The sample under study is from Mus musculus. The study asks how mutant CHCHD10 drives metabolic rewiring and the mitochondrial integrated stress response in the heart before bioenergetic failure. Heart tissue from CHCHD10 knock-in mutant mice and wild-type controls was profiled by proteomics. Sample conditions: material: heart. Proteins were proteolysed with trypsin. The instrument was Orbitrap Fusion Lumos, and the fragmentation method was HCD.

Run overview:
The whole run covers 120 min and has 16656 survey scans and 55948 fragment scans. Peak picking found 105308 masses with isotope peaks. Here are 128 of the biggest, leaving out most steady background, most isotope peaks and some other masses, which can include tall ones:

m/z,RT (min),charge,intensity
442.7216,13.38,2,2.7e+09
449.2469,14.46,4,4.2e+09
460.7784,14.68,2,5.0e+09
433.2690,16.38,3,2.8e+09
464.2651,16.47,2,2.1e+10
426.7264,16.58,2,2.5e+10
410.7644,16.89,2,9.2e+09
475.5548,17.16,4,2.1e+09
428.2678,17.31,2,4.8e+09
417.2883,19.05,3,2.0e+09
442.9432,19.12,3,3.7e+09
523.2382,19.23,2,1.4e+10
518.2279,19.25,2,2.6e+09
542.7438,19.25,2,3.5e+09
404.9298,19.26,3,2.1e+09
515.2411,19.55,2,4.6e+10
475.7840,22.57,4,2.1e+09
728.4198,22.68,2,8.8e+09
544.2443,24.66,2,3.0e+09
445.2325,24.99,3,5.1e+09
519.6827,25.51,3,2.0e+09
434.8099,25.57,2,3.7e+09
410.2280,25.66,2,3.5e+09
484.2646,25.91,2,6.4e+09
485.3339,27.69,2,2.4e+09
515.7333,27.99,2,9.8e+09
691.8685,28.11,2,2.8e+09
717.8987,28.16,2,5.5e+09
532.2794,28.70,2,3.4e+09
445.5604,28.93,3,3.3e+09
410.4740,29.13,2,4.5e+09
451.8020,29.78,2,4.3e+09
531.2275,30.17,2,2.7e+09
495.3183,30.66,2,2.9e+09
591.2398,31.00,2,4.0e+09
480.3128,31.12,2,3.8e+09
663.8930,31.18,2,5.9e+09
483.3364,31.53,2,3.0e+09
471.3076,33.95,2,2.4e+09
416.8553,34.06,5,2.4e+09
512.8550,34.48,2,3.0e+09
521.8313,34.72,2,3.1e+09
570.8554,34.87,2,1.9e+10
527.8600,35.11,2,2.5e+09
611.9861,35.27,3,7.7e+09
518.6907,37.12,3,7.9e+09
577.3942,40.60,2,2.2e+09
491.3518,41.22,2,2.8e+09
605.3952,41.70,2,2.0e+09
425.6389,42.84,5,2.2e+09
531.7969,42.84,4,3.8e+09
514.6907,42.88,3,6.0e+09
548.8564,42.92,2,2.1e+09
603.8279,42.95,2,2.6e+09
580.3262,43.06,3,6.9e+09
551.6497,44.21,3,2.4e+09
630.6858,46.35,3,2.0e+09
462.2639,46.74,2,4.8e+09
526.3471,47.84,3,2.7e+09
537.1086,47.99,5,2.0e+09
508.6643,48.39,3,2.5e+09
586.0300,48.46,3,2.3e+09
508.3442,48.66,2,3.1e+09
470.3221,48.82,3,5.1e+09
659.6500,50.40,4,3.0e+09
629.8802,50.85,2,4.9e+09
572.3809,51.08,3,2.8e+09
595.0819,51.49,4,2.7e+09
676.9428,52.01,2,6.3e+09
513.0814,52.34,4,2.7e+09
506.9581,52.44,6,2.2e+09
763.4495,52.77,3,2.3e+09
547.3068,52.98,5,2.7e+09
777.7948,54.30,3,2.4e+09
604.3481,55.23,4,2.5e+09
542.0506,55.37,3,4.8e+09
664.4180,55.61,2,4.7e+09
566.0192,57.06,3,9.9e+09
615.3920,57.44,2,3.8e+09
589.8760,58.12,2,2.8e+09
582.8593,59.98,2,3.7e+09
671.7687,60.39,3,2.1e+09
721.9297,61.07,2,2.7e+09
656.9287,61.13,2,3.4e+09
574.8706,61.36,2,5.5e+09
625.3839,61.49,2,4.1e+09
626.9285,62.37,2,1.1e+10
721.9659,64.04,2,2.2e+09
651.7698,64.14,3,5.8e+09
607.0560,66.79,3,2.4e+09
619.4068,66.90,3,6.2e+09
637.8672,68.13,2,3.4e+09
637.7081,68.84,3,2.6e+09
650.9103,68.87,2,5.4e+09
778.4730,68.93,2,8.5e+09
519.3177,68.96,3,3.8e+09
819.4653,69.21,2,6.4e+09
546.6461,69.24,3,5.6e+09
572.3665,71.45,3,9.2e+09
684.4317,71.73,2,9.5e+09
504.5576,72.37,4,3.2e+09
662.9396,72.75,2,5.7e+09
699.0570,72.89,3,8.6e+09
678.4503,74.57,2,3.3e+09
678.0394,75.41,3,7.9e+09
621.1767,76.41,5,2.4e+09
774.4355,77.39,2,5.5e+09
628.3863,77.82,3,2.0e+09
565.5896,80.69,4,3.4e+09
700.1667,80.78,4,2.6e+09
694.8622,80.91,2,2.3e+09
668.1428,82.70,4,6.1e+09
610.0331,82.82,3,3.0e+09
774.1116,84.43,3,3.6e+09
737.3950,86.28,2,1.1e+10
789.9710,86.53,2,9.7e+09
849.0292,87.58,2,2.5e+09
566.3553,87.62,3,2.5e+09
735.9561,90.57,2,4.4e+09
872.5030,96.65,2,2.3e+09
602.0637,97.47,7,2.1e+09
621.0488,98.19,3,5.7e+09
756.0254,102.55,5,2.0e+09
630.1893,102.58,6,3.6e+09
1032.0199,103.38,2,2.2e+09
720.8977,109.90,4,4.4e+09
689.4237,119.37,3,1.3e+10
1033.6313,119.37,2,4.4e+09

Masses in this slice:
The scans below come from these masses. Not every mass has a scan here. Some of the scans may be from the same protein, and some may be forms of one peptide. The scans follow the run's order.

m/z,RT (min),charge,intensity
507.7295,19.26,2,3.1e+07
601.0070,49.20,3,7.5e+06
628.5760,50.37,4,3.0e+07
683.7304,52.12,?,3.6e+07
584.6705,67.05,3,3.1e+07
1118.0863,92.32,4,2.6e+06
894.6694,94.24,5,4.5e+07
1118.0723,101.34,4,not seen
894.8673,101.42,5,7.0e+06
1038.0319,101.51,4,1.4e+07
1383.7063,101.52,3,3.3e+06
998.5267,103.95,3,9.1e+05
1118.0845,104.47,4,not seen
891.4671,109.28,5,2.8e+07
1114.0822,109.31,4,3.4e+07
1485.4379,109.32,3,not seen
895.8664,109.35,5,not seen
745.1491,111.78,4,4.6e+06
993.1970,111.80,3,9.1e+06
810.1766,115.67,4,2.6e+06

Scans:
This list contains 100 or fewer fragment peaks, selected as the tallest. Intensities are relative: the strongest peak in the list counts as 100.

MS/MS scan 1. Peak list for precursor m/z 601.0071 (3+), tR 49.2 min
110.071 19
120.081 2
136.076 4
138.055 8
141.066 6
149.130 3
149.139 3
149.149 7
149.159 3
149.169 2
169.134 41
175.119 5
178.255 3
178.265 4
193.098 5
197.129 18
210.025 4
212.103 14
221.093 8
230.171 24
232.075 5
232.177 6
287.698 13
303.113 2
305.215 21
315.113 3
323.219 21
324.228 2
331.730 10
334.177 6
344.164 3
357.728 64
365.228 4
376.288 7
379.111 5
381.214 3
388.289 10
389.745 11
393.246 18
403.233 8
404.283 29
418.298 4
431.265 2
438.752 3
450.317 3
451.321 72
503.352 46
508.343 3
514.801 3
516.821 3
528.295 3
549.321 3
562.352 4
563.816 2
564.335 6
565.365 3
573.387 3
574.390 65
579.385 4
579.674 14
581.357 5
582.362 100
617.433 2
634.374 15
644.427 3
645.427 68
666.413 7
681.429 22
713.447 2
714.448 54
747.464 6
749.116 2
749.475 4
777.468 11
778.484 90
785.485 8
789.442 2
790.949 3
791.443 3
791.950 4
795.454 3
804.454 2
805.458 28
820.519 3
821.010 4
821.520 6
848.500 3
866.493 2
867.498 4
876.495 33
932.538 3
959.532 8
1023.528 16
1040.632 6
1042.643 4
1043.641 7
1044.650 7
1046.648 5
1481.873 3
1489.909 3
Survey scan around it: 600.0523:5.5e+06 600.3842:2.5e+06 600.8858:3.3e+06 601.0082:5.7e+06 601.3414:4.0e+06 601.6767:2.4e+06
Fragment assignments: 451.321 y1+ +K[TMTpro] | 582.362 y2+ +M | 681.429 y3+ +V | 778.484 y4+ +P | 389.745 y4++ | 404.283 b1+ +[TMTpro]-V | 503.352 b2+ +V | 574.390 b3+ +A | 645.427 b4+ +A | 805.458 b5+ +C[Carbamidomethyl] | 876.495 b6+ +A | 1023.528 b7+ +M[Oxidation] | 959.532 b7-CH4SO+ | 376.288 a1+ | 617.433 a4+ | 777.468 a5+ | 848.500 a6+ | 579.674 precursor-CH4SO+++ | 169.134 internal PV-CO | 197.129 internal PV | 232.075 internal AC[Carbamidomethyl] | 303.113 internal AAC[Carbamidomethyl] | 344.164 internal M[Oxidation]PV | 379.111 internal C[Carbamidomethyl]AM[Oxidation] | 305.215 cleaved tag
Candidates: {"[TMTpro]-VVAAC[Carbamidomethyl]AM[Oxidation]PVMK[TMTpro]": 0.99}
From: NADH-ubiquinone oxidoreductase 75 kDa subunit, mitochondrial (Ndufs1, Q91VD9)

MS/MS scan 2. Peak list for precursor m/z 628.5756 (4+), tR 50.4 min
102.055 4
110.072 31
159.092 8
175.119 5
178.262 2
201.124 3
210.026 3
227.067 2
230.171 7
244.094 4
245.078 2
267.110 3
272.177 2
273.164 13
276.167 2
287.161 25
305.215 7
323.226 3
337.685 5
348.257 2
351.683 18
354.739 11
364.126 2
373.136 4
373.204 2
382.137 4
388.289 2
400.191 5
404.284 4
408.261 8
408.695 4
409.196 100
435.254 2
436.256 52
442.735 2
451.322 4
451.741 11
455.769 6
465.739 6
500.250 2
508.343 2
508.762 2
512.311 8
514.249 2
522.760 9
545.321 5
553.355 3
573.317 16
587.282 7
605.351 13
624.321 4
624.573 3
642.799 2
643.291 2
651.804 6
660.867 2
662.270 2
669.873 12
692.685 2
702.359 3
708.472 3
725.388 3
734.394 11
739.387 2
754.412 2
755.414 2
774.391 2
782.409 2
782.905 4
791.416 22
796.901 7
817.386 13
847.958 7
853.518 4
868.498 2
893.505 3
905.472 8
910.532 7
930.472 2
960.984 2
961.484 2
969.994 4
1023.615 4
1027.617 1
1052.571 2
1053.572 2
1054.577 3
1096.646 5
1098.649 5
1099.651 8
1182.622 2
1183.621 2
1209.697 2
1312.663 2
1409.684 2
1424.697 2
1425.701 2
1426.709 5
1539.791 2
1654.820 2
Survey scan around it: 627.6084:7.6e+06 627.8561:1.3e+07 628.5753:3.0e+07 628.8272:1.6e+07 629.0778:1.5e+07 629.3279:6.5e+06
Fragment assignments: 175.119 y1+ +R | 276.167 y2+ +T | 708.472 y3+ +K[TMTpro] | 354.739 y3++ | 910.532 y5+ +SD | 455.769 y5++ | 1023.615 y6+ +I | 512.311 y6++ | 1209.697 y7+ +W | 605.351 y7++ | 669.873 y8++ +E | 734.394 y9++ +E | 791.416 y10++ +N | 847.958 y11++ +I | 905.472 y12++ +D | 969.994 y13++ +E | 692.685 y14+++ +H | 436.256 b1+ +[TMTpro]-M | 573.317 b2+ +H | 287.161 b2++ | 702.359 b3+ +E | 351.683 b3++ | 817.386 b4+ +D | 409.196 b4++ | 930.472 b5+ +I | 465.739 b5++ | 522.760 b6++ +N | 587.282 b7++ +E | 651.804 b8++ +E | 893.505 y5-NH3+ | 660.867 y8-H2O++ | 725.388 y9-H2O++ | 782.409 y10-H2O++ | 782.905 y10-NH3++ | 960.984 y13-H2O++ | 961.484 y13-NH3++ | 400.191 b4-H2O++ | 514.249 b6-NH3++ | 642.799 b8-H2O++ | 643.291 b8-NH3++ | 408.261 a1+ | 545.321 a2+ | 624.321 precursor-NH3++++ | 201.124 internal IS | 227.067 internal ED-H2O | 244.094 internal NE | 245.078 internal ED | 267.110 internal HE | 364.126 internal HED-H2O | 373.136 internal NEE | 382.137 internal HED | 102.055 immonium E | 110.072 immonium H | 159.092 immonium W | 305.215 cleaved tag | 624.573 precursor-NH3++++ iso1
Candidates: {"[TMTpro]-MHEDINEEWISDK[TMTpro]TR": 0.99}
From: NADH-ubiquinone oxidoreductase 75 kDa subunit, mitochondrial (Ndufs1, Q91VD9)

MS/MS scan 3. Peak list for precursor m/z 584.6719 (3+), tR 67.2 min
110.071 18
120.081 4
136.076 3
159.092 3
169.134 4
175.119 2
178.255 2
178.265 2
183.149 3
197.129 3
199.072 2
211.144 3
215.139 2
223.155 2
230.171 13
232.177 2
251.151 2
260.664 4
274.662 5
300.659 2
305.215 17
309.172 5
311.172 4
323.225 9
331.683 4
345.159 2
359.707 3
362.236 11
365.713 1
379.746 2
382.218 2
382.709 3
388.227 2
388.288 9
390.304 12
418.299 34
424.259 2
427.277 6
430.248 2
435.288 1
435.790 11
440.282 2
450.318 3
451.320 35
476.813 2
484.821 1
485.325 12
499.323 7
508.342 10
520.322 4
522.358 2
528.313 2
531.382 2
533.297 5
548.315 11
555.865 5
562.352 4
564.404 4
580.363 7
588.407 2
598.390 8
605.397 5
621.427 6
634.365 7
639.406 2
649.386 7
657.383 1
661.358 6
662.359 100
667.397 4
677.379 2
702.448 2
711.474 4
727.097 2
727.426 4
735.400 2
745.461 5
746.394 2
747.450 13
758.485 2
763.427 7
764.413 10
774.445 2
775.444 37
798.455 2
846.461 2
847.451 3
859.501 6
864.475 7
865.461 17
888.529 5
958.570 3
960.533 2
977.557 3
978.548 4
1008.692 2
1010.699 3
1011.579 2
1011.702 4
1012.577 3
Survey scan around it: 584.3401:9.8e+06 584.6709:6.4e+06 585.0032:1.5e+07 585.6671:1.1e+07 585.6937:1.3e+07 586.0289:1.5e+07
Fragment assignments: 451.320 y1+ +K[TMTpro] | 580.363 y2+ +E | 667.397 y3+ +S | 864.475 y5+ +T[Dehydrated]N | 977.557 y6+ +L | 362.236 b1+ +[TMTpro]-G | 548.315 b2+ +W | 662.359 b3+ +N | 775.444 b4+ +I | 888.529 b5+ +L | 562.352 y2-H2O+ | 649.386 y3-H2O+ | 763.427 y4-H2O+ | 764.413 y4-NH3+ | 382.218 y4-H2O++ | 382.709 y4-NH3++ | 846.461 y5-H2O+ | 847.451 y5-NH3+ | 960.533 y6-NH3+ | 520.322 a2+ | 634.365 a3+ | 747.450 a4+ | 169.134 internal LT[Dehydrated]-CO | 197.129 internal LT[Dehydrated] | 311.172 internal LT[Dehydrated]N | 424.259 internal NILT[Dehydrated] | 159.092 immonium W | 305.215 cleaved tag
Candidates: {"[TMTpro]-GWNILT[Dehydrated]NSEK[TMTpro]": 0.60, "[TMTpro]-GWNILTNS[Dehydrated]EK[TMTpro]": 0.25, "anything else": 0.15}
From: NADH-ubiquinone oxidoreductase 75 kDa subunit, mitochondrial (Ndufs1, Q91VD9)

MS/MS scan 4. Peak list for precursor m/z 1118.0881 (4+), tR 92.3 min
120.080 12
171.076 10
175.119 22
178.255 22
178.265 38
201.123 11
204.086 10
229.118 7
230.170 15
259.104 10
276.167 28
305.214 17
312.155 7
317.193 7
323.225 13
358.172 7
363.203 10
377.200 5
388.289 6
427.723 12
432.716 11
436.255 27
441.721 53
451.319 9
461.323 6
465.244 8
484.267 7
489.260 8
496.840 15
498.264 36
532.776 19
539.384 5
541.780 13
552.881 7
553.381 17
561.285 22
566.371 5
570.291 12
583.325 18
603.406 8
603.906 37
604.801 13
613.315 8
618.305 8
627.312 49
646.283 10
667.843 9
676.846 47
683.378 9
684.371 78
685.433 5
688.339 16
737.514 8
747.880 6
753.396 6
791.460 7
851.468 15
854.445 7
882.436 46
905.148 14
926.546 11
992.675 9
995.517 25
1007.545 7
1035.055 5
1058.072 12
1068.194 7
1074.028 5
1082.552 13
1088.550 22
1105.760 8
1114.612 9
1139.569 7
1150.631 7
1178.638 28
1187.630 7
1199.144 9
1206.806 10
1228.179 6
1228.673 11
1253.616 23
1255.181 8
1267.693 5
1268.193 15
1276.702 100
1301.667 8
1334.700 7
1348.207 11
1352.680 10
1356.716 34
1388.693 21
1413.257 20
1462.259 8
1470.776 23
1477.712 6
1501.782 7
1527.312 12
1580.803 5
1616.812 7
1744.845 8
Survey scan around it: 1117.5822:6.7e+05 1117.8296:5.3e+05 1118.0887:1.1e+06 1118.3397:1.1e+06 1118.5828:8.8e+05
Fragment assignments: 175.119 y1+ +R | 276.167 y2+ +T | 688.339 y5+ +PWE | 747.880 y12++ | 1007.545 y14++ +SK[TMTpro] | 1058.072 y15++ +T | 1114.612 y16++ +L | 1178.638 y18++ +GA | 1228.179 y19++ +V | 1276.702 y20++ +P | 851.468 y20+++ | 1356.716 y21++ +C[Carbamidomethyl] | 1413.257 y22++ +I | 1470.776 y23++ +D | 1527.312 y24++ +I | 436.255 b1+ +[TMTpro]-M | 583.325 b2+ +F | 1477.712 y12-NH3+ | 1267.693 y20-H2O++ | 1268.193 y20-NH3++ | 1348.207 y21-NH3++ | 1462.259 y23-NH3++ | 753.396 b4-CH4SO+ | 882.436 b5-CH4SO+ | 995.517 b6-CH4SO+ | 1082.552 b7-CH4SO+ | 1139.569 b8-CH4SO+ | 1253.616 b9-CH4SO+ | 1352.680 b10-CH4SO+ | 1580.803 b12-CH4SO+ | 259.104 internal SGN | 358.172 internal SGNV | 120.080 immonium F | 305.214 cleaved tag | 1228.673 y19++ iso1
Candidates: {"[TMTpro]-MFM[Oxidation]SELSGNVIDIC[Carbamidomethyl]PVGALTSK[TMTpro]PYAFTARPWETR": 0.90}
From: NADH-ubiquinone oxidoreductase 75 kDa subunit, mitochondrial (Ndufs1, Q91VD9)

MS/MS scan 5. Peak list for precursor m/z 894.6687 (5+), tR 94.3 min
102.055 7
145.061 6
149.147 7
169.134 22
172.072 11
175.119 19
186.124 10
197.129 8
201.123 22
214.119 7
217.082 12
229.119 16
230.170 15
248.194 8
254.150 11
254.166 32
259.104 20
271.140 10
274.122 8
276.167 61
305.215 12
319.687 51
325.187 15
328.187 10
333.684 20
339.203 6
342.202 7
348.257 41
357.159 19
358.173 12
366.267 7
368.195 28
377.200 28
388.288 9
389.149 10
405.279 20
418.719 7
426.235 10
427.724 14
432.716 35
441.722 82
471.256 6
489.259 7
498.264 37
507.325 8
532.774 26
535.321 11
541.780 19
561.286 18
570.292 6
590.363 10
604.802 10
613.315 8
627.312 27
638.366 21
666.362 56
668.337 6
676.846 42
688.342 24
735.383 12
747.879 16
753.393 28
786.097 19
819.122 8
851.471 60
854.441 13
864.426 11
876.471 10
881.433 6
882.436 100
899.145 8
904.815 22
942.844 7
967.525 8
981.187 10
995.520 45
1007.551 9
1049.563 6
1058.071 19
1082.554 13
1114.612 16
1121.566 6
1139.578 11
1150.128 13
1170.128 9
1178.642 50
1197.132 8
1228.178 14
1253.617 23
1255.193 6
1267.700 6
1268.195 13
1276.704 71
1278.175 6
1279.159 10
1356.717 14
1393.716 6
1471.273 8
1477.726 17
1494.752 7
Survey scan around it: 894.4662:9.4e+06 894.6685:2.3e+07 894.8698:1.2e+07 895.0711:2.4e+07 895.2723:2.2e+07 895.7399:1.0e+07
Same neutral mass as scan 4, in a different charge state, but 2 min later. A modification may sit on another residue here, which would move the fragments between the two sites. Shared peaks include scan 4's y14++, y15++, y16++, y18++, y19++, y20++, y20+++ and y21++.
Fragment assignments: 175.119 y1+ +R | 276.167 y2+ +T | 688.342 y5+ +PWE | 1494.752 y12+ | 747.879 y12++ | 1007.551 y14++ +SK[TMTpro] | 1058.071 y15++ +T | 1114.612 y16++ +L | 1150.128 y17++ +A | 1178.642 y18++ +G | 786.097 y18+++ | 1228.178 y19++ +V | 819.122 y19+++ | 1276.704 y20++ +P | 851.471 y20+++ | 1356.717 y21++ +C[Carbamidomethyl] | 904.815 y21+++ | 1477.726 y12-NH3+ | 1049.563 y15-NH3++ | 1170.128 y18-NH3++ | 1267.700 y20-H2O++ | 1268.195 y20-NH3++ | 535.321 b2-CH4SO+ | 666.362 b3-CH4SO+ | 753.393 b4-CH4SO+ | 882.436 b5-CH4SO+ | 995.520 b6-CH4SO+ | 1082.554 b7-CH4SO+ | 1139.578 b8-CH4SO+ | 1253.617 b9-CH4SO+ | 254.150 internal PVG | 259.104 internal SGN | 271.140 internal GNV | 325.187 internal PVGA | 328.187 internal VID | 342.202 internal IDI | 357.159 internal C[Carbamidomethyl]PV | 358.173 internal SGNV | 389.149 internal DIC[Carbamidomethyl] | 102.055 immonium E | 305.215 cleaved tag
Candidates: {"[TMTpro]-M[Oxidation]FMSELSGNVIDIC[Carbamidomethyl]PVGALTSK[TMTpro]PYAFTARPWETR": 0.80, "[TMTpro]-MFM[Oxidation]SELSGNVIDIC[Carbamidomethyl]PVGALTSK[TMTpro]PYAFTARPWETR": 0.10}
From: NADH-ubiquinone oxidoreductase 75 kDa subunit, mitochondrial (Ndufs1, Q91VD9)

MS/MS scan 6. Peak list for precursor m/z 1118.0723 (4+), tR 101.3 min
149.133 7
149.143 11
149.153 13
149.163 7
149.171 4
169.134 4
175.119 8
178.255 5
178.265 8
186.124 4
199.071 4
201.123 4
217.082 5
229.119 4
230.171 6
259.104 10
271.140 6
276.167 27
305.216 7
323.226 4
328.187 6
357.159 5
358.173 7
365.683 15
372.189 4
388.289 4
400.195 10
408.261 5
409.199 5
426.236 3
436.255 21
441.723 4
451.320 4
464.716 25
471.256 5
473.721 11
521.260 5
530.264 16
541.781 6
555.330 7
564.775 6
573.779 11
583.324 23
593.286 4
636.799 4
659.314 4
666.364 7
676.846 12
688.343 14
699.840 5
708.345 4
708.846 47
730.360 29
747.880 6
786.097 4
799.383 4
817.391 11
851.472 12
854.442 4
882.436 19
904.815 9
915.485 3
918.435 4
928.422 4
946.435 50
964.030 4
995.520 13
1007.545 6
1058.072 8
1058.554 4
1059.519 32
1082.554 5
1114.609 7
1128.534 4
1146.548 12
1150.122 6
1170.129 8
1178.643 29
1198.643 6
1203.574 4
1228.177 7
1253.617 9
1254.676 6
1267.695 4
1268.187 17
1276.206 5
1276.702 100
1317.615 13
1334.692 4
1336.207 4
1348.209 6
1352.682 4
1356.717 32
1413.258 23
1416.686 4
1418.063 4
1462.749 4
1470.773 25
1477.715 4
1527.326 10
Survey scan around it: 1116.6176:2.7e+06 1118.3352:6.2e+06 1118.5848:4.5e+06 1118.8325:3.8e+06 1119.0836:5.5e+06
The same precursor as scan 4, but 9 min later. The peaks in common include scan 4's y18++, y19++, y20++, y20+++, y21++, y22++, y23++ and y24++.
Fragment assignments: 175.119 y1+ +R | 276.167 y2+ +T | 688.343 y5+ +PWE | 915.485 y7+ +AR | 747.880 y12++ | 964.030 y13++ +K[TMTpro] | 1007.545 y14++ +S | 1058.072 y15++ +T | 1114.609 y16++ +L | 1150.122 y17++ +A | 1178.643 y18++ +G | 786.097 y18+++ | 1228.177 y19++ +V | 1276.702 y20++ +P | 851.472 y20+++ | 1356.717 y21++ +C[Carbamidomethyl] | 904.815 y21+++ | 1413.258 y22++ +I | 1470.773 y23++ +D | 1527.326 y24++ +I | 436.255 b1+ +[TMTpro]-M | 583.324 b2+ +F | 730.360 b3+ +M[Oxidation] | 817.391 b4+ +S | 946.435 b5+ +E | 1059.519 b6+ +L | 1146.548 b7+ +S | 1203.574 b8+ +G | 1317.615 b9+ +N | 1416.686 b10+ +V | 1477.715 y12-NH3+ | 1170.129 y18-NH3++ | 1267.695 y20-H2O++ | 1268.187 y20-NH3++ | 1348.209 y21-NH3++ | 666.364 b3-CH4SO+ | 799.383 b4-H2O+ | 882.436 b5-CH4SO+ | 928.422 b5-H2O+ | 995.520 b6-CH4SO+ | 1082.554 b7-CH4SO+ | 1128.534 b7-H2O+ | 1253.617 b9-CH4SO+ | 1352.682 b10-CH4SO+ | 408.261 a1+ | 555.330 a2+ | 918.435 a5+ | 199.071 internal SE-H2O | 201.123 internal LS | 217.082 internal SE | 229.119 internal ID | 259.104 internal SGN | 271.140 internal GNV | 328.187 internal VID | 357.159 internal C[Carbamidomethyl]PV | 358.173 internal SGNV | 372.189 internal LSGN | 305.216 cleaved tag
Candidates: {"[TMTpro]-MFM[Oxidation]SELSGNVIDIC[Carbamidomethyl]PVGALTSK[TMTpro]PYAFTARPWETR": 0.90}
From: NADH-ubiquinone oxidoreductase 75 kDa subunit, mitochondrial (Ndufs1, Q91VD9)

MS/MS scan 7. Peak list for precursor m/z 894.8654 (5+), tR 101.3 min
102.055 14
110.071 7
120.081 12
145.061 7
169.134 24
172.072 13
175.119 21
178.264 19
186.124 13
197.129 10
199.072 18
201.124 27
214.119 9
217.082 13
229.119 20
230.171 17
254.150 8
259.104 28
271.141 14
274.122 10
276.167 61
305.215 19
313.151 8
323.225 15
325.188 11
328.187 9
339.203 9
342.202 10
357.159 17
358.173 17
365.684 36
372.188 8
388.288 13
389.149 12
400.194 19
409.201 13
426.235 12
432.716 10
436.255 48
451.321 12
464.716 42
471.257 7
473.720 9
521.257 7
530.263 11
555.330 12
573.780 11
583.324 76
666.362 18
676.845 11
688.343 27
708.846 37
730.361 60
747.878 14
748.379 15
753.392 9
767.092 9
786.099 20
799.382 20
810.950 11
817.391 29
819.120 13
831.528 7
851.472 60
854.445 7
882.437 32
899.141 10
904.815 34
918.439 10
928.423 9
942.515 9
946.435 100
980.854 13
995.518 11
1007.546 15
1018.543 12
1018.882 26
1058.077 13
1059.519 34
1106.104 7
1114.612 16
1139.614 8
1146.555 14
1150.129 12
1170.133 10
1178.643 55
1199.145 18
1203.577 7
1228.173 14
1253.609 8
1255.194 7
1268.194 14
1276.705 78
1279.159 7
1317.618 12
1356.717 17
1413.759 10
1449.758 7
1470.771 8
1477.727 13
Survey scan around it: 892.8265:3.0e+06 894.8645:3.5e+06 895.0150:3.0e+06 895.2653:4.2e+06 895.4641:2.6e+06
Fragment assignments: 175.119 y1+ +R | 276.167 y2+ +T | 688.343 y5+ +PWE | 747.878 y12++ | 1007.546 y14++ +SK[TMTpro] | 1058.077 y15++ +T | 1114.612 y16++ +L | 1150.129 y17++ +A | 767.092 y17+++ | 1178.643 y18++ +G | 786.099 y18+++ | 1228.173 y19++ +V | 819.120 y19+++ | 1276.705 y20++ +P | 851.472 y20+++ | 1356.717 y21++ +C[Carbamidomethyl] | 904.815 y21+++ | 942.515 y22+++ +I | 1470.771 y23++ +D | 980.854 y23+++ | 1018.543 y24+++ +I | 436.255 b1+ +[TMTpro]-M | 583.324 b2+ +F | 730.361 b3+ +M[Oxidation] | 817.391 b4+ +S | 946.435 b5+ +E | 1059.519 b6+ +L | 1146.555 b7+ +S | 1203.577 b8+ +G | 1317.618 b9+ +N | 1477.727 y12-NH3+ | 1106.104 y16-NH3++ | 1170.133 y18-NH3++ | 1268.194 y20-NH3++ | 666.362 b3-CH4SO+ | 753.392 b4-CH4SO+ | 799.382 b4-H2O+ | 882.437 b5-CH4SO+ | 928.423 b5-H2O+ | 995.518 b6-CH4SO+ | 555.330 a2+ | 918.439 a5+ | 145.061 internal SG | 169.134 internal PV-CO | 172.072 internal GN | 186.124 internal NV-CO | 197.129 internal PV | 199.072 internal SE-H2O | 201.124 internal LS | 214.119 internal NV | 217.082 internal SE | 229.119 internal ID | 254.150 internal PVG | 259.104 internal SGN | 271.141 internal GNV | 274.122 internal IC[Carbamidomethyl] | 325.188 internal PVGA | 328.187 internal VID | 342.202 internal IDI | 357.159 internal C[Carbamidomethyl]PV | 358.173 internal SGNV | 372.188 internal LSGN | 389.149 internal DIC[Carbamidomethyl] | 102.055 immonium E | 120.081 immonium F | 305.215 cleaved tag | 748.379 y12++ iso1 | 1018.882 y24+++ iso1
Candidates: {"[TMTpro]-MFM[Oxidation]SELSGNVIDIC[Carbamidomethyl]PVGALTSK[TMTpro]PYAFTARPWETR via the M+1 peak": 0.99}
From: NADH-ubiquinone oxidoreductase 75 kDa subunit, mitochondrial (Ndufs1, Q91VD9)

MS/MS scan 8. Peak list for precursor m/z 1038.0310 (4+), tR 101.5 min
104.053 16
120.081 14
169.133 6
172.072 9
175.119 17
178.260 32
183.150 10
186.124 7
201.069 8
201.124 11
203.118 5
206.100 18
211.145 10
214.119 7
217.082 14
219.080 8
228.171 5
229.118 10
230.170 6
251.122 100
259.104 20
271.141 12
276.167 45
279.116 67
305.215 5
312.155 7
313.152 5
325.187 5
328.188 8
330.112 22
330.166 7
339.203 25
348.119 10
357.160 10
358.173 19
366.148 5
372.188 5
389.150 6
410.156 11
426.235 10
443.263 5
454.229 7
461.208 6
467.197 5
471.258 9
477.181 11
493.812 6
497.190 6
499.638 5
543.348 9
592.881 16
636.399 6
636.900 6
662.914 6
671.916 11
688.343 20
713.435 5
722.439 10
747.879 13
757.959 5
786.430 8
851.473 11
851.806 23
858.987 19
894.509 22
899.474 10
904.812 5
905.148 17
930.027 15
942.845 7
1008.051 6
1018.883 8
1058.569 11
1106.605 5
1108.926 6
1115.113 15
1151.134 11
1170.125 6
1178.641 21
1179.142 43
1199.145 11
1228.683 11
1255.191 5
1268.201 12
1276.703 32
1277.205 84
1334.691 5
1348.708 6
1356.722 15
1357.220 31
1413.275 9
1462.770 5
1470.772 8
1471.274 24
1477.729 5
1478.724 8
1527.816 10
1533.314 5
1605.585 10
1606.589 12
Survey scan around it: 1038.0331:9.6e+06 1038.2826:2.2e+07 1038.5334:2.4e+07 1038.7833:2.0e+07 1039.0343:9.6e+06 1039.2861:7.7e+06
Against scan 6, the neutral mass is about 320.17 Da lighter. Recurring here: that scan's y5+, y12++, y18++, y20++, y20+++, y21++, y21+++ and y23++.
Fragment assignments: 175.119 y1+ +R | 276.167 y2+ +T | 688.343 y5+ +PWE | 747.879 y12++ | 1178.641 y18++ | 1276.703 y20++ +PV | 851.473 y20+++ | 1356.722 y21++ +C[Carbamidomethyl] | 904.812 y21+++ | 1470.772 y23++ +DI | 279.116 b2+ +MF | 410.156 b3+ +M | 497.190 b4+ +S | 1477.729 y12-NH3+ | 1170.125 y18-NH3++ | 1268.201 y20-NH3++ | 251.122 a2+ | 259.104 internal SGN | 271.141 internal GNV | 312.155 internal SEL-H2O | 325.187 internal PVGA | 328.188 internal VID | 330.166 internal SEL | 357.160 internal C[Carbamidomethyl]PV | 358.173 internal SGNV | 366.148 internal FMS | 372.188 internal LSGN | 389.150 internal DIC[Carbamidomethyl] | 461.208 internal MSEL | 104.053 immonium M | 120.081 immonium F | 305.215 cleaved tag | 851.806 y20+++ iso1 | 1179.142 y18++ iso1 | 1277.205 y20++ iso1 | 1357.220 y21++ iso1 | 1471.274 y23++ iso1 | 1478.724 y12-NH3+ iso1
Candidates: {"MFMSELSGNVIDIC[Carbamidomethyl]PVGALTSK[TMTpro]PYAFTARPWETR": 0.90}
From: NADH-ubiquinone oxidoreductase 75 kDa subunit, mitochondrial (Ndufs1, Q91VD9)

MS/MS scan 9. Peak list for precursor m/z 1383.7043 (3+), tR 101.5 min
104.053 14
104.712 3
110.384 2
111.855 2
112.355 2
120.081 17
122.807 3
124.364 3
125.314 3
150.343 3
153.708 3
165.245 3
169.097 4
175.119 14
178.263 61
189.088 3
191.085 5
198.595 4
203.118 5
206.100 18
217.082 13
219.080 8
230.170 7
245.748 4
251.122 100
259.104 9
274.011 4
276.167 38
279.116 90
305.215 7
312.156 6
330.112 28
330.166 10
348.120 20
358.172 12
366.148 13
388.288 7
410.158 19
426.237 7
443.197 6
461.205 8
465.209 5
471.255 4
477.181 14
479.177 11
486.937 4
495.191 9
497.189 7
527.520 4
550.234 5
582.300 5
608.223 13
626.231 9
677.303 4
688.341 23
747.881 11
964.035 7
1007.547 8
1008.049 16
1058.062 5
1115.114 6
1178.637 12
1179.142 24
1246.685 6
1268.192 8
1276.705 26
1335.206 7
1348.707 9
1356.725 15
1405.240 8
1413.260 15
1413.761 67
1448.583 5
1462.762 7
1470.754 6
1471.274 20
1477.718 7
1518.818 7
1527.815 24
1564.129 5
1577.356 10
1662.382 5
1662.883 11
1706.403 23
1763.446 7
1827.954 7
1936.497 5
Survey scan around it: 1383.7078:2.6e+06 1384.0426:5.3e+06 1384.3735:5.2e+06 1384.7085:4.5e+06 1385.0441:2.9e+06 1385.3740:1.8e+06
The same neutral mass as scan 8, at another charge and at about the same time. The peaks in common include scan 8's b4+, y1+, y2+, y5+, y12++, y18++, y20++ and y21++.
Fragment assignments: 175.119 y1+ +R | 276.167 y2+ +T | 688.341 y5+ +PWE | 582.300 y9++ | 747.881 y12++ +PYA | 964.035 y13++ +K[TMTpro] | 1007.547 y14++ +S | 1058.062 y15++ +T | 1178.637 y18++ +GAL | 1276.705 y20++ +PV | 1356.725 y21++ +C[Carbamidomethyl] | 1413.260 y22++ +I | 1662.382 y27++ | 279.116 b2+ +MF | 410.158 b3+ +M | 497.189 b4+ +S | 626.231 b5+ +E | 1477.718 y12-NH3+ | 1268.192 y20-NH3++ | 1518.818 y24-NH3++ | 479.177 b4-H2O+ | 608.223 b5-H2O+ | 251.122 a2+ | 189.088 internal TS | 191.085 internal MS-CO | 217.082 internal SE | 219.080 internal MS | 259.104 internal SGN | 312.156 internal SEL-H2O | 330.112 internal MSE-H2O | 330.166 internal SEL | 348.120 internal MSE | 358.172 internal SGNV | 366.148 internal FMS | 461.205 internal MSEL | 495.191 internal FMSE | 104.053 immonium M | 120.081 immonium F | 305.215 cleaved tag | 1008.049 y14++ iso1 | 1179.142 y18++ iso1 | 1662.883 y27++ iso1
Candidates: {"MFMSELSGNVIDIC[Carbamidomethyl]PVGALTSK[TMTpro]PYAFTARPWETR": 0.99}
From: NADH-ubiquinone oxidoreductase 75 kDa subunit, mitochondrial (Ndufs1, Q91VD9)

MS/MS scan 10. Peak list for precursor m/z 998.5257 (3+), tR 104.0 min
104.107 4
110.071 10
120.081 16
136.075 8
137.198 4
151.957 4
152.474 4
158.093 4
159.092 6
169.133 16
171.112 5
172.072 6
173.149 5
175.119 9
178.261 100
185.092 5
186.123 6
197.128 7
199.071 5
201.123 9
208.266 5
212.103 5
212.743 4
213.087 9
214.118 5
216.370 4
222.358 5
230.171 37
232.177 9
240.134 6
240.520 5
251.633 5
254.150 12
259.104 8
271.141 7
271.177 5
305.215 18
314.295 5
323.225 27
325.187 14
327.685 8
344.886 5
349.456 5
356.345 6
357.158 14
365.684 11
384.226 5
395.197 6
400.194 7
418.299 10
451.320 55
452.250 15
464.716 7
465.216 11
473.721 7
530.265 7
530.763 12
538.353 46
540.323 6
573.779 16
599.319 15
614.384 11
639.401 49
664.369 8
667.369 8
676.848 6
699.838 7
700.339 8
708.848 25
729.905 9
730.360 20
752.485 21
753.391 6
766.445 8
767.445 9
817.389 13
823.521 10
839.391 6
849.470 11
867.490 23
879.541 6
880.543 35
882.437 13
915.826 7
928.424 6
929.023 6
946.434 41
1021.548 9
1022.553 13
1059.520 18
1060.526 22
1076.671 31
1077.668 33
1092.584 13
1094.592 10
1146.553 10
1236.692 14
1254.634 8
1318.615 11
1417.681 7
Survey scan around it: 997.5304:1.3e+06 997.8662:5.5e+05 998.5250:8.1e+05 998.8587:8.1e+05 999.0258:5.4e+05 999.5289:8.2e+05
Relative to scan 6, this peptide measures about 1475.70 Da lighter. Shared peaks include scan 6's b3+, b4+, b5+, b6+ and b7+.
Fragment assignments: 451.320 y1+ +K[TMTpro] | 538.353 y2+ +S | 639.401 y3+ +T | 752.485 y4+ +L | 823.521 y5+ +A | 880.543 y6+ +G | 1076.671 y8+ +PV | 1236.692 y9+ +C[Carbamidomethyl] | 452.250 b1+ +[TMTpro]-M[Oxidation] | 599.319 b2+ +F | 730.360 b3+ +M | 817.389 b4+ +S | 946.434 b5+ +E | 1059.520 b6+ +L | 1146.553 b7+ +S | 753.391 b4-CH4SO+ | 882.437 b5-CH4SO+ | 928.424 b5-H2O+ | 254.150 internal PVG | 259.104 internal SGN | 271.141 internal GNV | 325.187 internal PVGA | 357.158 internal C[Carbamidomethyl]PV | 384.226 internal GNVI | 120.081 immonium F | 305.215 cleaved tag | 1060.526 b6+ iso1 | 1077.668 y8+ iso1
Candidates: {"[TMTpro]-M[Oxidation]FMSELSGNVIDIC[Carbamidomethyl]PVGALTSK[TMTpro]": 0.99}
From: NADH-ubiquinone oxidoreductase 75 kDa subunit, mitochondrial (Ndufs1, Q91VD9)

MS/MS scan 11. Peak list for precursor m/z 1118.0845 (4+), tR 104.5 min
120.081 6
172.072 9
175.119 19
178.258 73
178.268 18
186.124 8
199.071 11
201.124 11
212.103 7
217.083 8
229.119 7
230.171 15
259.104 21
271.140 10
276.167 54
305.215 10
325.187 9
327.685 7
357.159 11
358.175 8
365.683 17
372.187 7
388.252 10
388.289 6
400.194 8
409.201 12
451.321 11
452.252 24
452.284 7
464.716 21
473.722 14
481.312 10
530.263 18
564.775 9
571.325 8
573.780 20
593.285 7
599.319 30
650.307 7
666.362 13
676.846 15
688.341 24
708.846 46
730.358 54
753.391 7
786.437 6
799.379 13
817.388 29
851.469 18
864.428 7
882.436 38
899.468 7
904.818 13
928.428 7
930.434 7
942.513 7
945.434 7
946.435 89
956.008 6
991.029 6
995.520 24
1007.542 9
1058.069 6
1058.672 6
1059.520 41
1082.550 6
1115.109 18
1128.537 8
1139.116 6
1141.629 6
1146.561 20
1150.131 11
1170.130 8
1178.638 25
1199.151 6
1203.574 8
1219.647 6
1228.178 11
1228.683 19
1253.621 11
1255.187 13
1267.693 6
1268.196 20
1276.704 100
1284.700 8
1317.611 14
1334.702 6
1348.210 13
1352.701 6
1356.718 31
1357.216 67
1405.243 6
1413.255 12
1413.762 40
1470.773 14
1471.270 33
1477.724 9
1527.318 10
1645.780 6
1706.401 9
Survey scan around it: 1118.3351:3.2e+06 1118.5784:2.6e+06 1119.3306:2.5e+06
The same precursor as scan 4, but 12 min later. A modification may sit on another residue here, which would move the fragments between the two sites. Shared peaks include scan 4's y18++, y19++, y20++, y20+++, y21++, y22++, y23++ and y24++.
Fragment assignments: 175.119 y1+ +R | 276.167 y2+ +T | 688.341 y5+ +PWE | 1007.542 y14++ | 1058.069 y15++ +T | 1150.131 y17++ +AL | 1178.638 y18++ +G | 1228.178 y19++ +V | 1276.704 y20++ +P | 851.469 y20+++ | 1356.718 y21++ +C[Carbamidomethyl] | 904.818 y21+++ | 1413.255 y22++ +I | 942.513 y22+++ | 1470.773 y23++ +D | 1527.318 y24++ +I | 452.252 b1+ +[TMTpro]-M[Oxidation] | 599.319 b2+ +F | 730.358 b3+ +M | 817.388 b4+ +S | 946.435 b5+ +E | 1059.520 b6+ +L | 1146.561 b7+ +S | 1203.574 b8+ +G | 1317.611 b9+ +N | 1477.724 y12-NH3+ | 1170.130 y18-NH3++ | 1267.693 y20-H2O++ | 1268.196 y20-NH3++ | 1348.210 y21-NH3++ | 666.362 b3-CH4SO+ | 753.391 b4-CH4SO+ | 799.379 b4-H2O+ | 882.436 b5-CH4SO+ | 928.428 b5-H2O+ | 995.520 b6-CH4SO+ | 1082.550 b7-CH4SO+ | 1128.537 b7-H2O+ | 1253.621 b9-CH4SO+ | 571.325 a2+ | 172.072 internal GN | 199.071 internal SE-H2O | 201.124 internal LS | 217.083 internal SE | 229.119 internal ID | 259.104 internal SGN | 271.140 internal GNV | 325.187 internal PVGA | 357.159 internal C[Carbamidomethyl]PV | 358.175 internal SGNV | 372.187 internal LSGN | 120.081 immonium F | 305.215 cleaved tag | 1228.683 y19++ iso1 | 1357.216 y21++ iso1 | 1471.270 y23++ iso1
Candidates: {"[TMTpro]-M[Oxidation]FMSELSGNVIDIC[Carbamidomethyl]PVGALTSK[TMTpro]PYAFTARPWETR": 0.99}
From: NADH-ubiquinone oxidoreductase 75 kDa subunit, mitochondrial (Ndufs1, Q91VD9)

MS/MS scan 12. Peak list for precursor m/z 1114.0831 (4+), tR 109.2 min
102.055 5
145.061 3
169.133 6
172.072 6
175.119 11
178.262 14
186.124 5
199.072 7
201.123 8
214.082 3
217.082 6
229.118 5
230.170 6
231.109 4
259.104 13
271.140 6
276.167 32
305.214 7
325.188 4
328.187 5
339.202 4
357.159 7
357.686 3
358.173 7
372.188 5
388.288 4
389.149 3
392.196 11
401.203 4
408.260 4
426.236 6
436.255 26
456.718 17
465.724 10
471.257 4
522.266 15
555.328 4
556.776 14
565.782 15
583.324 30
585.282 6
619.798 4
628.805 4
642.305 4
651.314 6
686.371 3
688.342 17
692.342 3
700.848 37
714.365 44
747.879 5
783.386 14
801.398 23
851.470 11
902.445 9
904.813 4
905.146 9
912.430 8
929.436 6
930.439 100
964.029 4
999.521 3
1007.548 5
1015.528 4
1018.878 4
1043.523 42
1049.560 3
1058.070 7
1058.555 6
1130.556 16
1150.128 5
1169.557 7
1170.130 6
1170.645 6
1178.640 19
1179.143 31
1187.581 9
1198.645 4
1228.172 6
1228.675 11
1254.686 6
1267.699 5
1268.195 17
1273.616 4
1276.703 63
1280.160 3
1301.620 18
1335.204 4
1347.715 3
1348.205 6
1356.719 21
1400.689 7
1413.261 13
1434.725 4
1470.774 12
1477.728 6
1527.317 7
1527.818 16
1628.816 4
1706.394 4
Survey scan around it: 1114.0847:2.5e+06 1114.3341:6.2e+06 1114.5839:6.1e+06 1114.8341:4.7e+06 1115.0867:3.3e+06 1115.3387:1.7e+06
Relative to scan 8, this peptide measures about 304.21 Da heavier. Shared peaks include that scan's y5+, y12++, y18++, y20++, y20+++, y21++, y21+++ and y23++. Moved by the same mass: scan 8's b2+ to 583.324, b3+ to 714.365, b4+ to 801.398.
Fragment assignments: 175.119 y1+ +R | 276.167 y2+ +T | 688.342 y5+ +PWE | 747.879 y12++ | 964.029 y13++ +K[TMTpro] | 1007.548 y14++ +S | 1058.070 y15++ +T | 1150.128 y17++ +AL | 1178.640 y18++ +G | 1228.172 y19++ +V | 1276.703 y20++ +P | 851.470 y20+++ | 1356.719 y21++ +C[Carbamidomethyl] | 904.813 y21+++ | 1413.261 y22++ +I | 1470.774 y23++ +D | 1527.317 y24++ +I | 436.255 b1+ +[TMTpro]-M | 583.324 b2+ +F | 714.365 b3+ +M | 801.398 b4+ +S | 930.439 b5+ +E | 1043.523 b6+ +L | 1130.556 b7+ +S | 1187.581 b8+ +G | 1301.620 b9+ +N | 1400.689 b10+ +V | 1477.728 y12-NH3+ | 1049.560 y15-NH3++ | 1170.130 y18-NH3++ | 1267.699 y20-H2O++ | 1268.195 y20-NH3++ | 1347.715 y21-H2O++ | 1348.205 y21-NH3++ | 783.386 b4-H2O+ | 912.430 b5-H2O+ | 1169.557 b8-H2O+ | 408.260 a1+ | 555.328 a2+ | 686.371 a3+ | 902.445 a5+ | 1015.528 a6+ | 145.061 internal SG | 172.072 internal GN | 199.072 internal SE-H2O | 201.123 internal LS | 217.082 internal SE | 229.118 internal ID | 259.104 internal SGN | 271.140 internal GNV | 325.188 internal PVGA | 328.187 internal VID | 357.159 internal C[Carbamidomethyl]PV | 358.173 internal SGNV | 372.188 internal LSGN | 389.149 internal DIC[Carbamidomethyl] | 651.314 internal PYAFTA | 102.055 immonium E | 305.214 cleaved tag | 905.146 y21+++ iso1 | 1179.143 y18++ iso1 | 1228.675 y19++ iso1 | 1527.818 y24++ iso1
Candidates: {"[TMTpro]-MFMSELSGNVIDIC[Carbamidomethyl]PVGALTSK[TMTpro]PYAFTARPWETR": 0.99}
From: NADH-ubiquinone oxidoreductase 75 kDa subunit, mitochondrial (Ndufs1, Q91VD9)

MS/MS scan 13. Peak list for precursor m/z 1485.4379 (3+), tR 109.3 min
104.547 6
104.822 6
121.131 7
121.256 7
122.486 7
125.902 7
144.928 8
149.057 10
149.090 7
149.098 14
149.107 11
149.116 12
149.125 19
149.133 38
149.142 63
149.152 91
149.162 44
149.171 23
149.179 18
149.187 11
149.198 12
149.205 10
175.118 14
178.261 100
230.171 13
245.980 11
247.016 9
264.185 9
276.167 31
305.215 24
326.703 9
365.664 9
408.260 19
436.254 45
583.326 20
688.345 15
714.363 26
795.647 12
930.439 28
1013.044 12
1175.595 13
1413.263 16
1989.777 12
Fragment assignments: 175.118 y1+ +R | 276.167 y2+ +T | 688.345 y5+ +PWE | 1413.263 y22++ | 436.254 b1+ +[TMTpro]-M | 583.326 b2+ +F | 714.363 b3+ +M | 930.439 b5+ +SE | 408.260 a1+ | 305.215 cleaved tag
Candidates: {"[TMTpro]-MFMSELSGNVIDIC[Carbamidomethyl]PVGALTSK[TMTpro]PYAFTARPWETR via the M+1 peak": 0.45, "[TMTpro]-MFMSELSGN[Deamidated]VIDIC[Carbamidomethyl]PVGALTSK[TMTpro]PYAFTARPWETR": 0.15, "anything else": 0.40}
From: NADH-ubiquinone oxidoreductase 75 kDa subunit, mitochondrial (Ndufs1, Q91VD9), if the peptide is right

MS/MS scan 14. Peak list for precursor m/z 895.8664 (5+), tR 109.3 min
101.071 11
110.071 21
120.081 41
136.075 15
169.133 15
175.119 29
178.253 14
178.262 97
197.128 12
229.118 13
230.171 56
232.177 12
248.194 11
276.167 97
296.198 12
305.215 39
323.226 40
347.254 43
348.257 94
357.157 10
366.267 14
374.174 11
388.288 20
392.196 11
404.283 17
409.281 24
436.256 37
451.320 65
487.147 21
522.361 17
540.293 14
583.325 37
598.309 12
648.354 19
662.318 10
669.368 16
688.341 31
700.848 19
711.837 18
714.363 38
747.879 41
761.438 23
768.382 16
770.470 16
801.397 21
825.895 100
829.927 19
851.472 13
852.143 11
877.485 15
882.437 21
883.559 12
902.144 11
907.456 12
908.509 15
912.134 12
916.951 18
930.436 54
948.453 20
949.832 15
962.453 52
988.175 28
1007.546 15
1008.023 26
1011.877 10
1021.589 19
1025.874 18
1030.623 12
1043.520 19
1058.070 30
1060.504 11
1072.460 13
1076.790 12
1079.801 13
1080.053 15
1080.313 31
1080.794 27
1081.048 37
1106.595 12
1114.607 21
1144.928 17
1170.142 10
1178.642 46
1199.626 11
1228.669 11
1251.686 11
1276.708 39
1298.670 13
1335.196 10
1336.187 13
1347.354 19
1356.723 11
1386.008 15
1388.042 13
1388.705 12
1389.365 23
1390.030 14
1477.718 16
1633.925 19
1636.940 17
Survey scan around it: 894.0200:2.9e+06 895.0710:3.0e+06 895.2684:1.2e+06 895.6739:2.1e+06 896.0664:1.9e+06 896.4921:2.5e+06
Against scan 12, this peptide measures about 21.99 Da heavier. Shared peaks include scan 12's y5+, y12++, y14++, y15++, y18++, y20++, y20+++ and y21++.
Fragment assignments: 175.119 y1+ +R | 276.167 y2+ +T | 688.341 y5+ +PWE | 747.879 y12++ | 1007.546 y14++ +SK[TMTpro] | 1058.070 y15++ +T | 1114.607 y16++ +L | 1178.642 y18++ +GA | 1276.708 y20++ +PV | 851.472 y20+++ | 1356.723 y21++ +C[Carbamidomethyl] | 988.175 y23+++ +D[Cation:Na]I | 1025.874 y24+++ +I | 1144.928 y28+++ | 1347.354 y33+++ | 436.256 b1+ +[TMTpro]-M | 583.325 b2+ +F | 714.363 b3+ +M | 801.397 b4+ +S | 930.436 b5+ +E | 1043.520 b6+ +L | 1477.718 y12-NH3+ | 357.157 internal C[Carbamidomethyl]PV | 120.081 immonium F | 136.075 immonium Y | 305.215 cleaved tag
Candidates: {"[TMTpro]-MFMSELSGNVIDIC[Carbamidomethyl]PVGALTSK[TMTpro]PYAFTARPWETR with a sodium ion in place of a proton (+21.982 Da); the site is not settled": 0.90}
From: NADH-ubiquinone oxidoreductase 75 kDa subunit, mitochondrial (Ndufs1, Q91VD9)

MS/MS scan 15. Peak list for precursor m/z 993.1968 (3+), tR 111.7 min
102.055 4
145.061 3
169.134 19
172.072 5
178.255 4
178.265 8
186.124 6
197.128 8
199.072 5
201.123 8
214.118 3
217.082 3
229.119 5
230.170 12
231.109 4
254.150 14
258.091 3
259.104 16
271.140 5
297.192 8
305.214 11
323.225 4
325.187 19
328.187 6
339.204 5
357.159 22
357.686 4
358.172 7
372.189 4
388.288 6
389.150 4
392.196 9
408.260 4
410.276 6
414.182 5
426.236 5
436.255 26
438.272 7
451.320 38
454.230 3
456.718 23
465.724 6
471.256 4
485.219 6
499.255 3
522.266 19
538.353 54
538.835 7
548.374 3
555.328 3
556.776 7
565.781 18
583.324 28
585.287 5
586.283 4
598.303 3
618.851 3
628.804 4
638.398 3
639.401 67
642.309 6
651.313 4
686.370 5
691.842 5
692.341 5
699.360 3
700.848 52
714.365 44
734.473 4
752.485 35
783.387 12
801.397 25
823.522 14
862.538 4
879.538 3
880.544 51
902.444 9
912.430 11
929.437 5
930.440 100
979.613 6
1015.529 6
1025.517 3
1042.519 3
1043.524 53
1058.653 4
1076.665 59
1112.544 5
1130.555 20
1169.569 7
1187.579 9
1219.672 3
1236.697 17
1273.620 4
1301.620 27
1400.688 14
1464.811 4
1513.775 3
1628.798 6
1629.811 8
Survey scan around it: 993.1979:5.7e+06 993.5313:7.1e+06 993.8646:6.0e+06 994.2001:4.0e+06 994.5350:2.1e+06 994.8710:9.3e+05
Relative to scan 10, the neutral mass is about 15.99 Da lighter. Shared peaks include that scan's y1+, y2+, y3+, y4+, y5+, y6+, y8+ and y9+. Shifted by that mass: that scan's b1+ to 436.255, b2+ to 583.324, b3+ to 714.365, b4+ to 801.397, b5+ to 930.440.
Fragment assignments: 451.320 y1+ +K[TMTpro] | 538.353 y2+ +S | 639.401 y3+ +T | 752.485 y4+ +L | 823.522 y5+ +A | 880.544 y6+ +G | 979.613 y7+ +V | 1076.665 y8+ +P | 538.835 y8++ | 1236.697 y9+ +C[Carbamidomethyl] | 618.851 y9++ | 1464.811 y11+ +DI | 436.255 b1+ +[TMTpro]-M | 583.324 b2+ +F | 714.365 b3+ +M | 801.397 b4+ +S | 930.440 b5+ +E | 1043.524 b6+ +L | 1130.555 b7+ +S | 1187.579 b8+ +G | 1301.620 b9+ +N | 1400.688 b10+ +V | 1513.775 b11+ +I | 1628.798 b12+ +D | 734.473 y4-H2O+ | 862.538 y6-H2O+ | 1058.653 y8-H2O+ | 1219.672 y9-NH3+ | 783.387 b4-H2O+ | 912.430 b5-H2O+ | 1025.517 b6-H2O+ | 1112.544 b7-H2O+ | 1169.569 b8-H2O+ | 408.260 a1+ | 555.328 a2+ | 686.370 a3+ | 902.444 a5+ | 1015.529 a6+ | 1273.620 a9+ | 145.061 internal SG | 169.134 internal PV-CO | 172.072 internal GN | 186.124 internal NV-CO | 197.128 internal PV | 199.072 internal SE-H2O | 201.123 internal LS | 214.118 internal NV | 217.082 internal SE | 229.119 internal ID | 254.150 internal PVG | 258.091 internal C[Carbamidomethyl]P | 259.104 internal SGN | 271.140 internal GNV | 325.187 internal PVGA | 328.187 internal VID | 357.159 internal C[Carbamidomethyl]PV | 358.172 internal SGNV | 372.189 internal LSGN | 389.150 internal DIC[Carbamidomethyl] | 414.182 internal C[Carbamidomethyl]PVG | 438.272 internal PVGAL | 102.055 immonium E | 305.214 cleaved tag | 1629.811 b12+ iso1
Candidates: {"[TMTpro]-MFMSELSGNVIDIC[Carbamidomethyl]PVGALTSK[TMTpro]": 0.99}
From: NADH-ubiquinone oxidoreductase 75 kDa subunit, mitochondrial (Ndufs1, Q91VD9)

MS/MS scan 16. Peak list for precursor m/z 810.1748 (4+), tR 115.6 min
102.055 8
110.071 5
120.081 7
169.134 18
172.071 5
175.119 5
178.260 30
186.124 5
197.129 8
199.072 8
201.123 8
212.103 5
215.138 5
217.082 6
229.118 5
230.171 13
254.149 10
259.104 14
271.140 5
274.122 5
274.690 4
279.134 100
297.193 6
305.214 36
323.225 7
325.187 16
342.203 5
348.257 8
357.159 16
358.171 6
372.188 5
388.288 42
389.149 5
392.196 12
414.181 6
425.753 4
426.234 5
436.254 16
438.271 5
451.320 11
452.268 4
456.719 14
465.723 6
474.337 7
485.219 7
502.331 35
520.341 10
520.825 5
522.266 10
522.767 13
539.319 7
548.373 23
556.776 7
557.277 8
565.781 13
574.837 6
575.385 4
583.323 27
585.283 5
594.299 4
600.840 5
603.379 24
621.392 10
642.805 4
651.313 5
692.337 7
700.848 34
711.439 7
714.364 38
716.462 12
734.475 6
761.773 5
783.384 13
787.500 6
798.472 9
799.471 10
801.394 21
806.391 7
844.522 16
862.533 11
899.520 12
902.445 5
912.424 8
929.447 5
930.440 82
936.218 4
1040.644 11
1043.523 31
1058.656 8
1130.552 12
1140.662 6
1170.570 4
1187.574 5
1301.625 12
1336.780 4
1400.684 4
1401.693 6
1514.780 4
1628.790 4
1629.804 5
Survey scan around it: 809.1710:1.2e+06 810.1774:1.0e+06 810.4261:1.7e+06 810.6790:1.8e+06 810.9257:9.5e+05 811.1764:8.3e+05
Compared with scan 15, this peptide measures about 260.10 Da heavier. Shared peaks include that scan's b4+, b5+, b6+, b7+, b8+, b9+, b10+ and b12+. Shifted by that mass: that scan's y2+ to 798.472 (y4+ here), y3+ to 899.520 (y5+ here), y6+ to 1140.662 (y8+ here), y8+ to 1336.780 (y10+ here).
Fragment assignments: 279.134 y2+ +PY | 711.439 y3+ +K[TMTpro] | 798.472 y4+ +S | 899.520 y5+ +T | 1140.662 y8+ +GAL | 1336.780 y10+ +PV | 436.254 b1+ +[TMTpro]-M | 583.323 b2+ +F | 714.364 b3+ +M | 801.394 b4+ +S | 930.440 b5+ +E | 1043.523 b6+ +L | 1130.552 b7+ +S | 1187.574 b8+ +G | 1301.625 b9+ +N | 1400.684 b10+ +V | 1628.790 b12+ +ID | 783.384 b4-H2O+ | 912.424 b5-H2O+ | 902.445 a5+ | 254.149 internal PVG | 259.104 internal SGN | 271.140 internal GNV | 325.187 internal PVGA | 342.203 internal IDI | 357.159 internal C[Carbamidomethyl]PV | 358.171 internal SGNV | 372.188 internal LSGN | 389.149 internal DIC[Carbamidomethyl] | 414.181 internal C[Carbamidomethyl]PVG | 438.271 internal PVGAL | 539.319 internal PVGALT | 603.379 internal TSK[TMTpro]-H2O | 621.392 internal TSK[TMTpro] | 734.475 internal LTSK[TMTpro] | 102.055 immonium E | 120.081 immonium F | 305.214 cleaved tag | 1401.693 b10+ iso1 | 1629.804 b12+ iso1
Candidates: {"[TMTpro]-MFMSELSGNVIDIC[Carbamidomethyl]PVGALTSK[TMTpro]PY": 0.99}
From: NADH-ubiquinone oxidoreductase 75 kDa subunit, mitochondrial (Ndufs1, Q91VD9)

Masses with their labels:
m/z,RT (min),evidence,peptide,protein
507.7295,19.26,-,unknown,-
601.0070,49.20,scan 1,[TMTpro]-VVAAC[Carbamidomethyl]AM[Oxidation]PVMK[TMTpro],Ndufs1
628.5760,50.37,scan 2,[TMTpro]-MHEDINEEWISDK[TMTpro]TR,Ndufs1
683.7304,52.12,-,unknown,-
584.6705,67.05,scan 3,[TMTpro]-GWNILT[Dehydrated]NSEK[TMTpro] (site uncertain),Ndufs1
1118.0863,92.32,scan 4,[TMTpro]-MFM[Oxidation]SELSGNVIDIC[Carbamidomethyl]PVGALTSK[TMTpro]PYAFTARPWETR,Ndufs1
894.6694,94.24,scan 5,[TMTpro]-M[Oxidation]FMSELSGNVIDIC[Carbamidomethyl]PVGALTSK[TMTpro]PYAFTARPWETR (site uncertain),Ndufs1
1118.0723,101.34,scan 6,[TMTpro]-MFM[Oxidation]SELSGNVIDIC[Carbamidomethyl]PVGALTSK[TMTpro]PYAFTARPWETR,Ndufs1
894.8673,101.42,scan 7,[TMTpro]-MFM[Oxidation]SELSGNVIDIC[Carbamidomethyl]PVGALTSK[TMTpro]PYAFTARPWETR via the M+1 peak,Ndufs1
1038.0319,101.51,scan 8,MFMSELSGNVIDIC[Carbamidomethyl]PVGALTSK[TMTpro]PYAFTARPWETR,Ndufs1
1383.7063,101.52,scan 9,MFMSELSGNVIDIC[Carbamidomethyl]PVGALTSK[TMTpro]PYAFTARPWETR,Ndufs1
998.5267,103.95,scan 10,[TMTpro]-M[Oxidation]FMSELSGNVIDIC[Carbamidomethyl]PVGALTSK[TMTpro],Ndufs1
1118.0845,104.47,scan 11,[TMTpro]-M[Oxidation]FMSELSGNVIDIC[Carbamidomethyl]PVGALTSK[TMTpro]PYAFTARPWETR,Ndufs1
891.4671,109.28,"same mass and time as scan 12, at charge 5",[TMTpro]-MFMSELSGNVIDIC[Carbamidomethyl]PVGALTSK[TMTpro]PYAFTARPWETR,Ndufs1
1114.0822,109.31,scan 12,[TMTpro]-MFMSELSGNVIDIC[Carbamidomethyl]PVGALTSK[TMTpro]PYAFTARPWETR,Ndufs1
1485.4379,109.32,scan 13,[TMTpro]-MFMSELSGNVIDIC[Carbamidomethyl]PVGALTSK[TMTpro]PYAFTARPWETR via the M+1 peak (only a guess),"Ndufs1, if the peptide is right"
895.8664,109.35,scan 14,"[TMTpro]-MFMSELSGNVIDIC[Carbamidomethyl]PVGALTSK[TMTpro]PYAFTARPWETR and a sodium ion in place of a proton (+21.982 Da), position not fixed by the fragments",Ndufs1
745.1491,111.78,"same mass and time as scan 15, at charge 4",[TMTpro]-MFMSELSGNVIDIC[Carbamidomethyl]PVGALTSK[TMTpro],Ndufs1
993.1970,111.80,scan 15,[TMTpro]-MFMSELSGNVIDIC[Carbamidomethyl]PVGALTSK[TMTpro],Ndufs1
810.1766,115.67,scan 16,[TMTpro]-MFMSELSGNVIDIC[Carbamidomethyl]PVGALTSK[TMTpro]PY,Ndufs1

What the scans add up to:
- Scans 1, 2, 3, 4, 5, 6, 7, 8, 9, 10, 11, 12, 14, 15 and 16: 6 peptides of NADH-ubiquinone oxidoreductase 75 kDa subunit, mitochondrial (Ndufs1, Q91VD9). These scans cover residues 88-108, 213-246 and 277-291 of its 727 residues. Scan 13 may belong here too.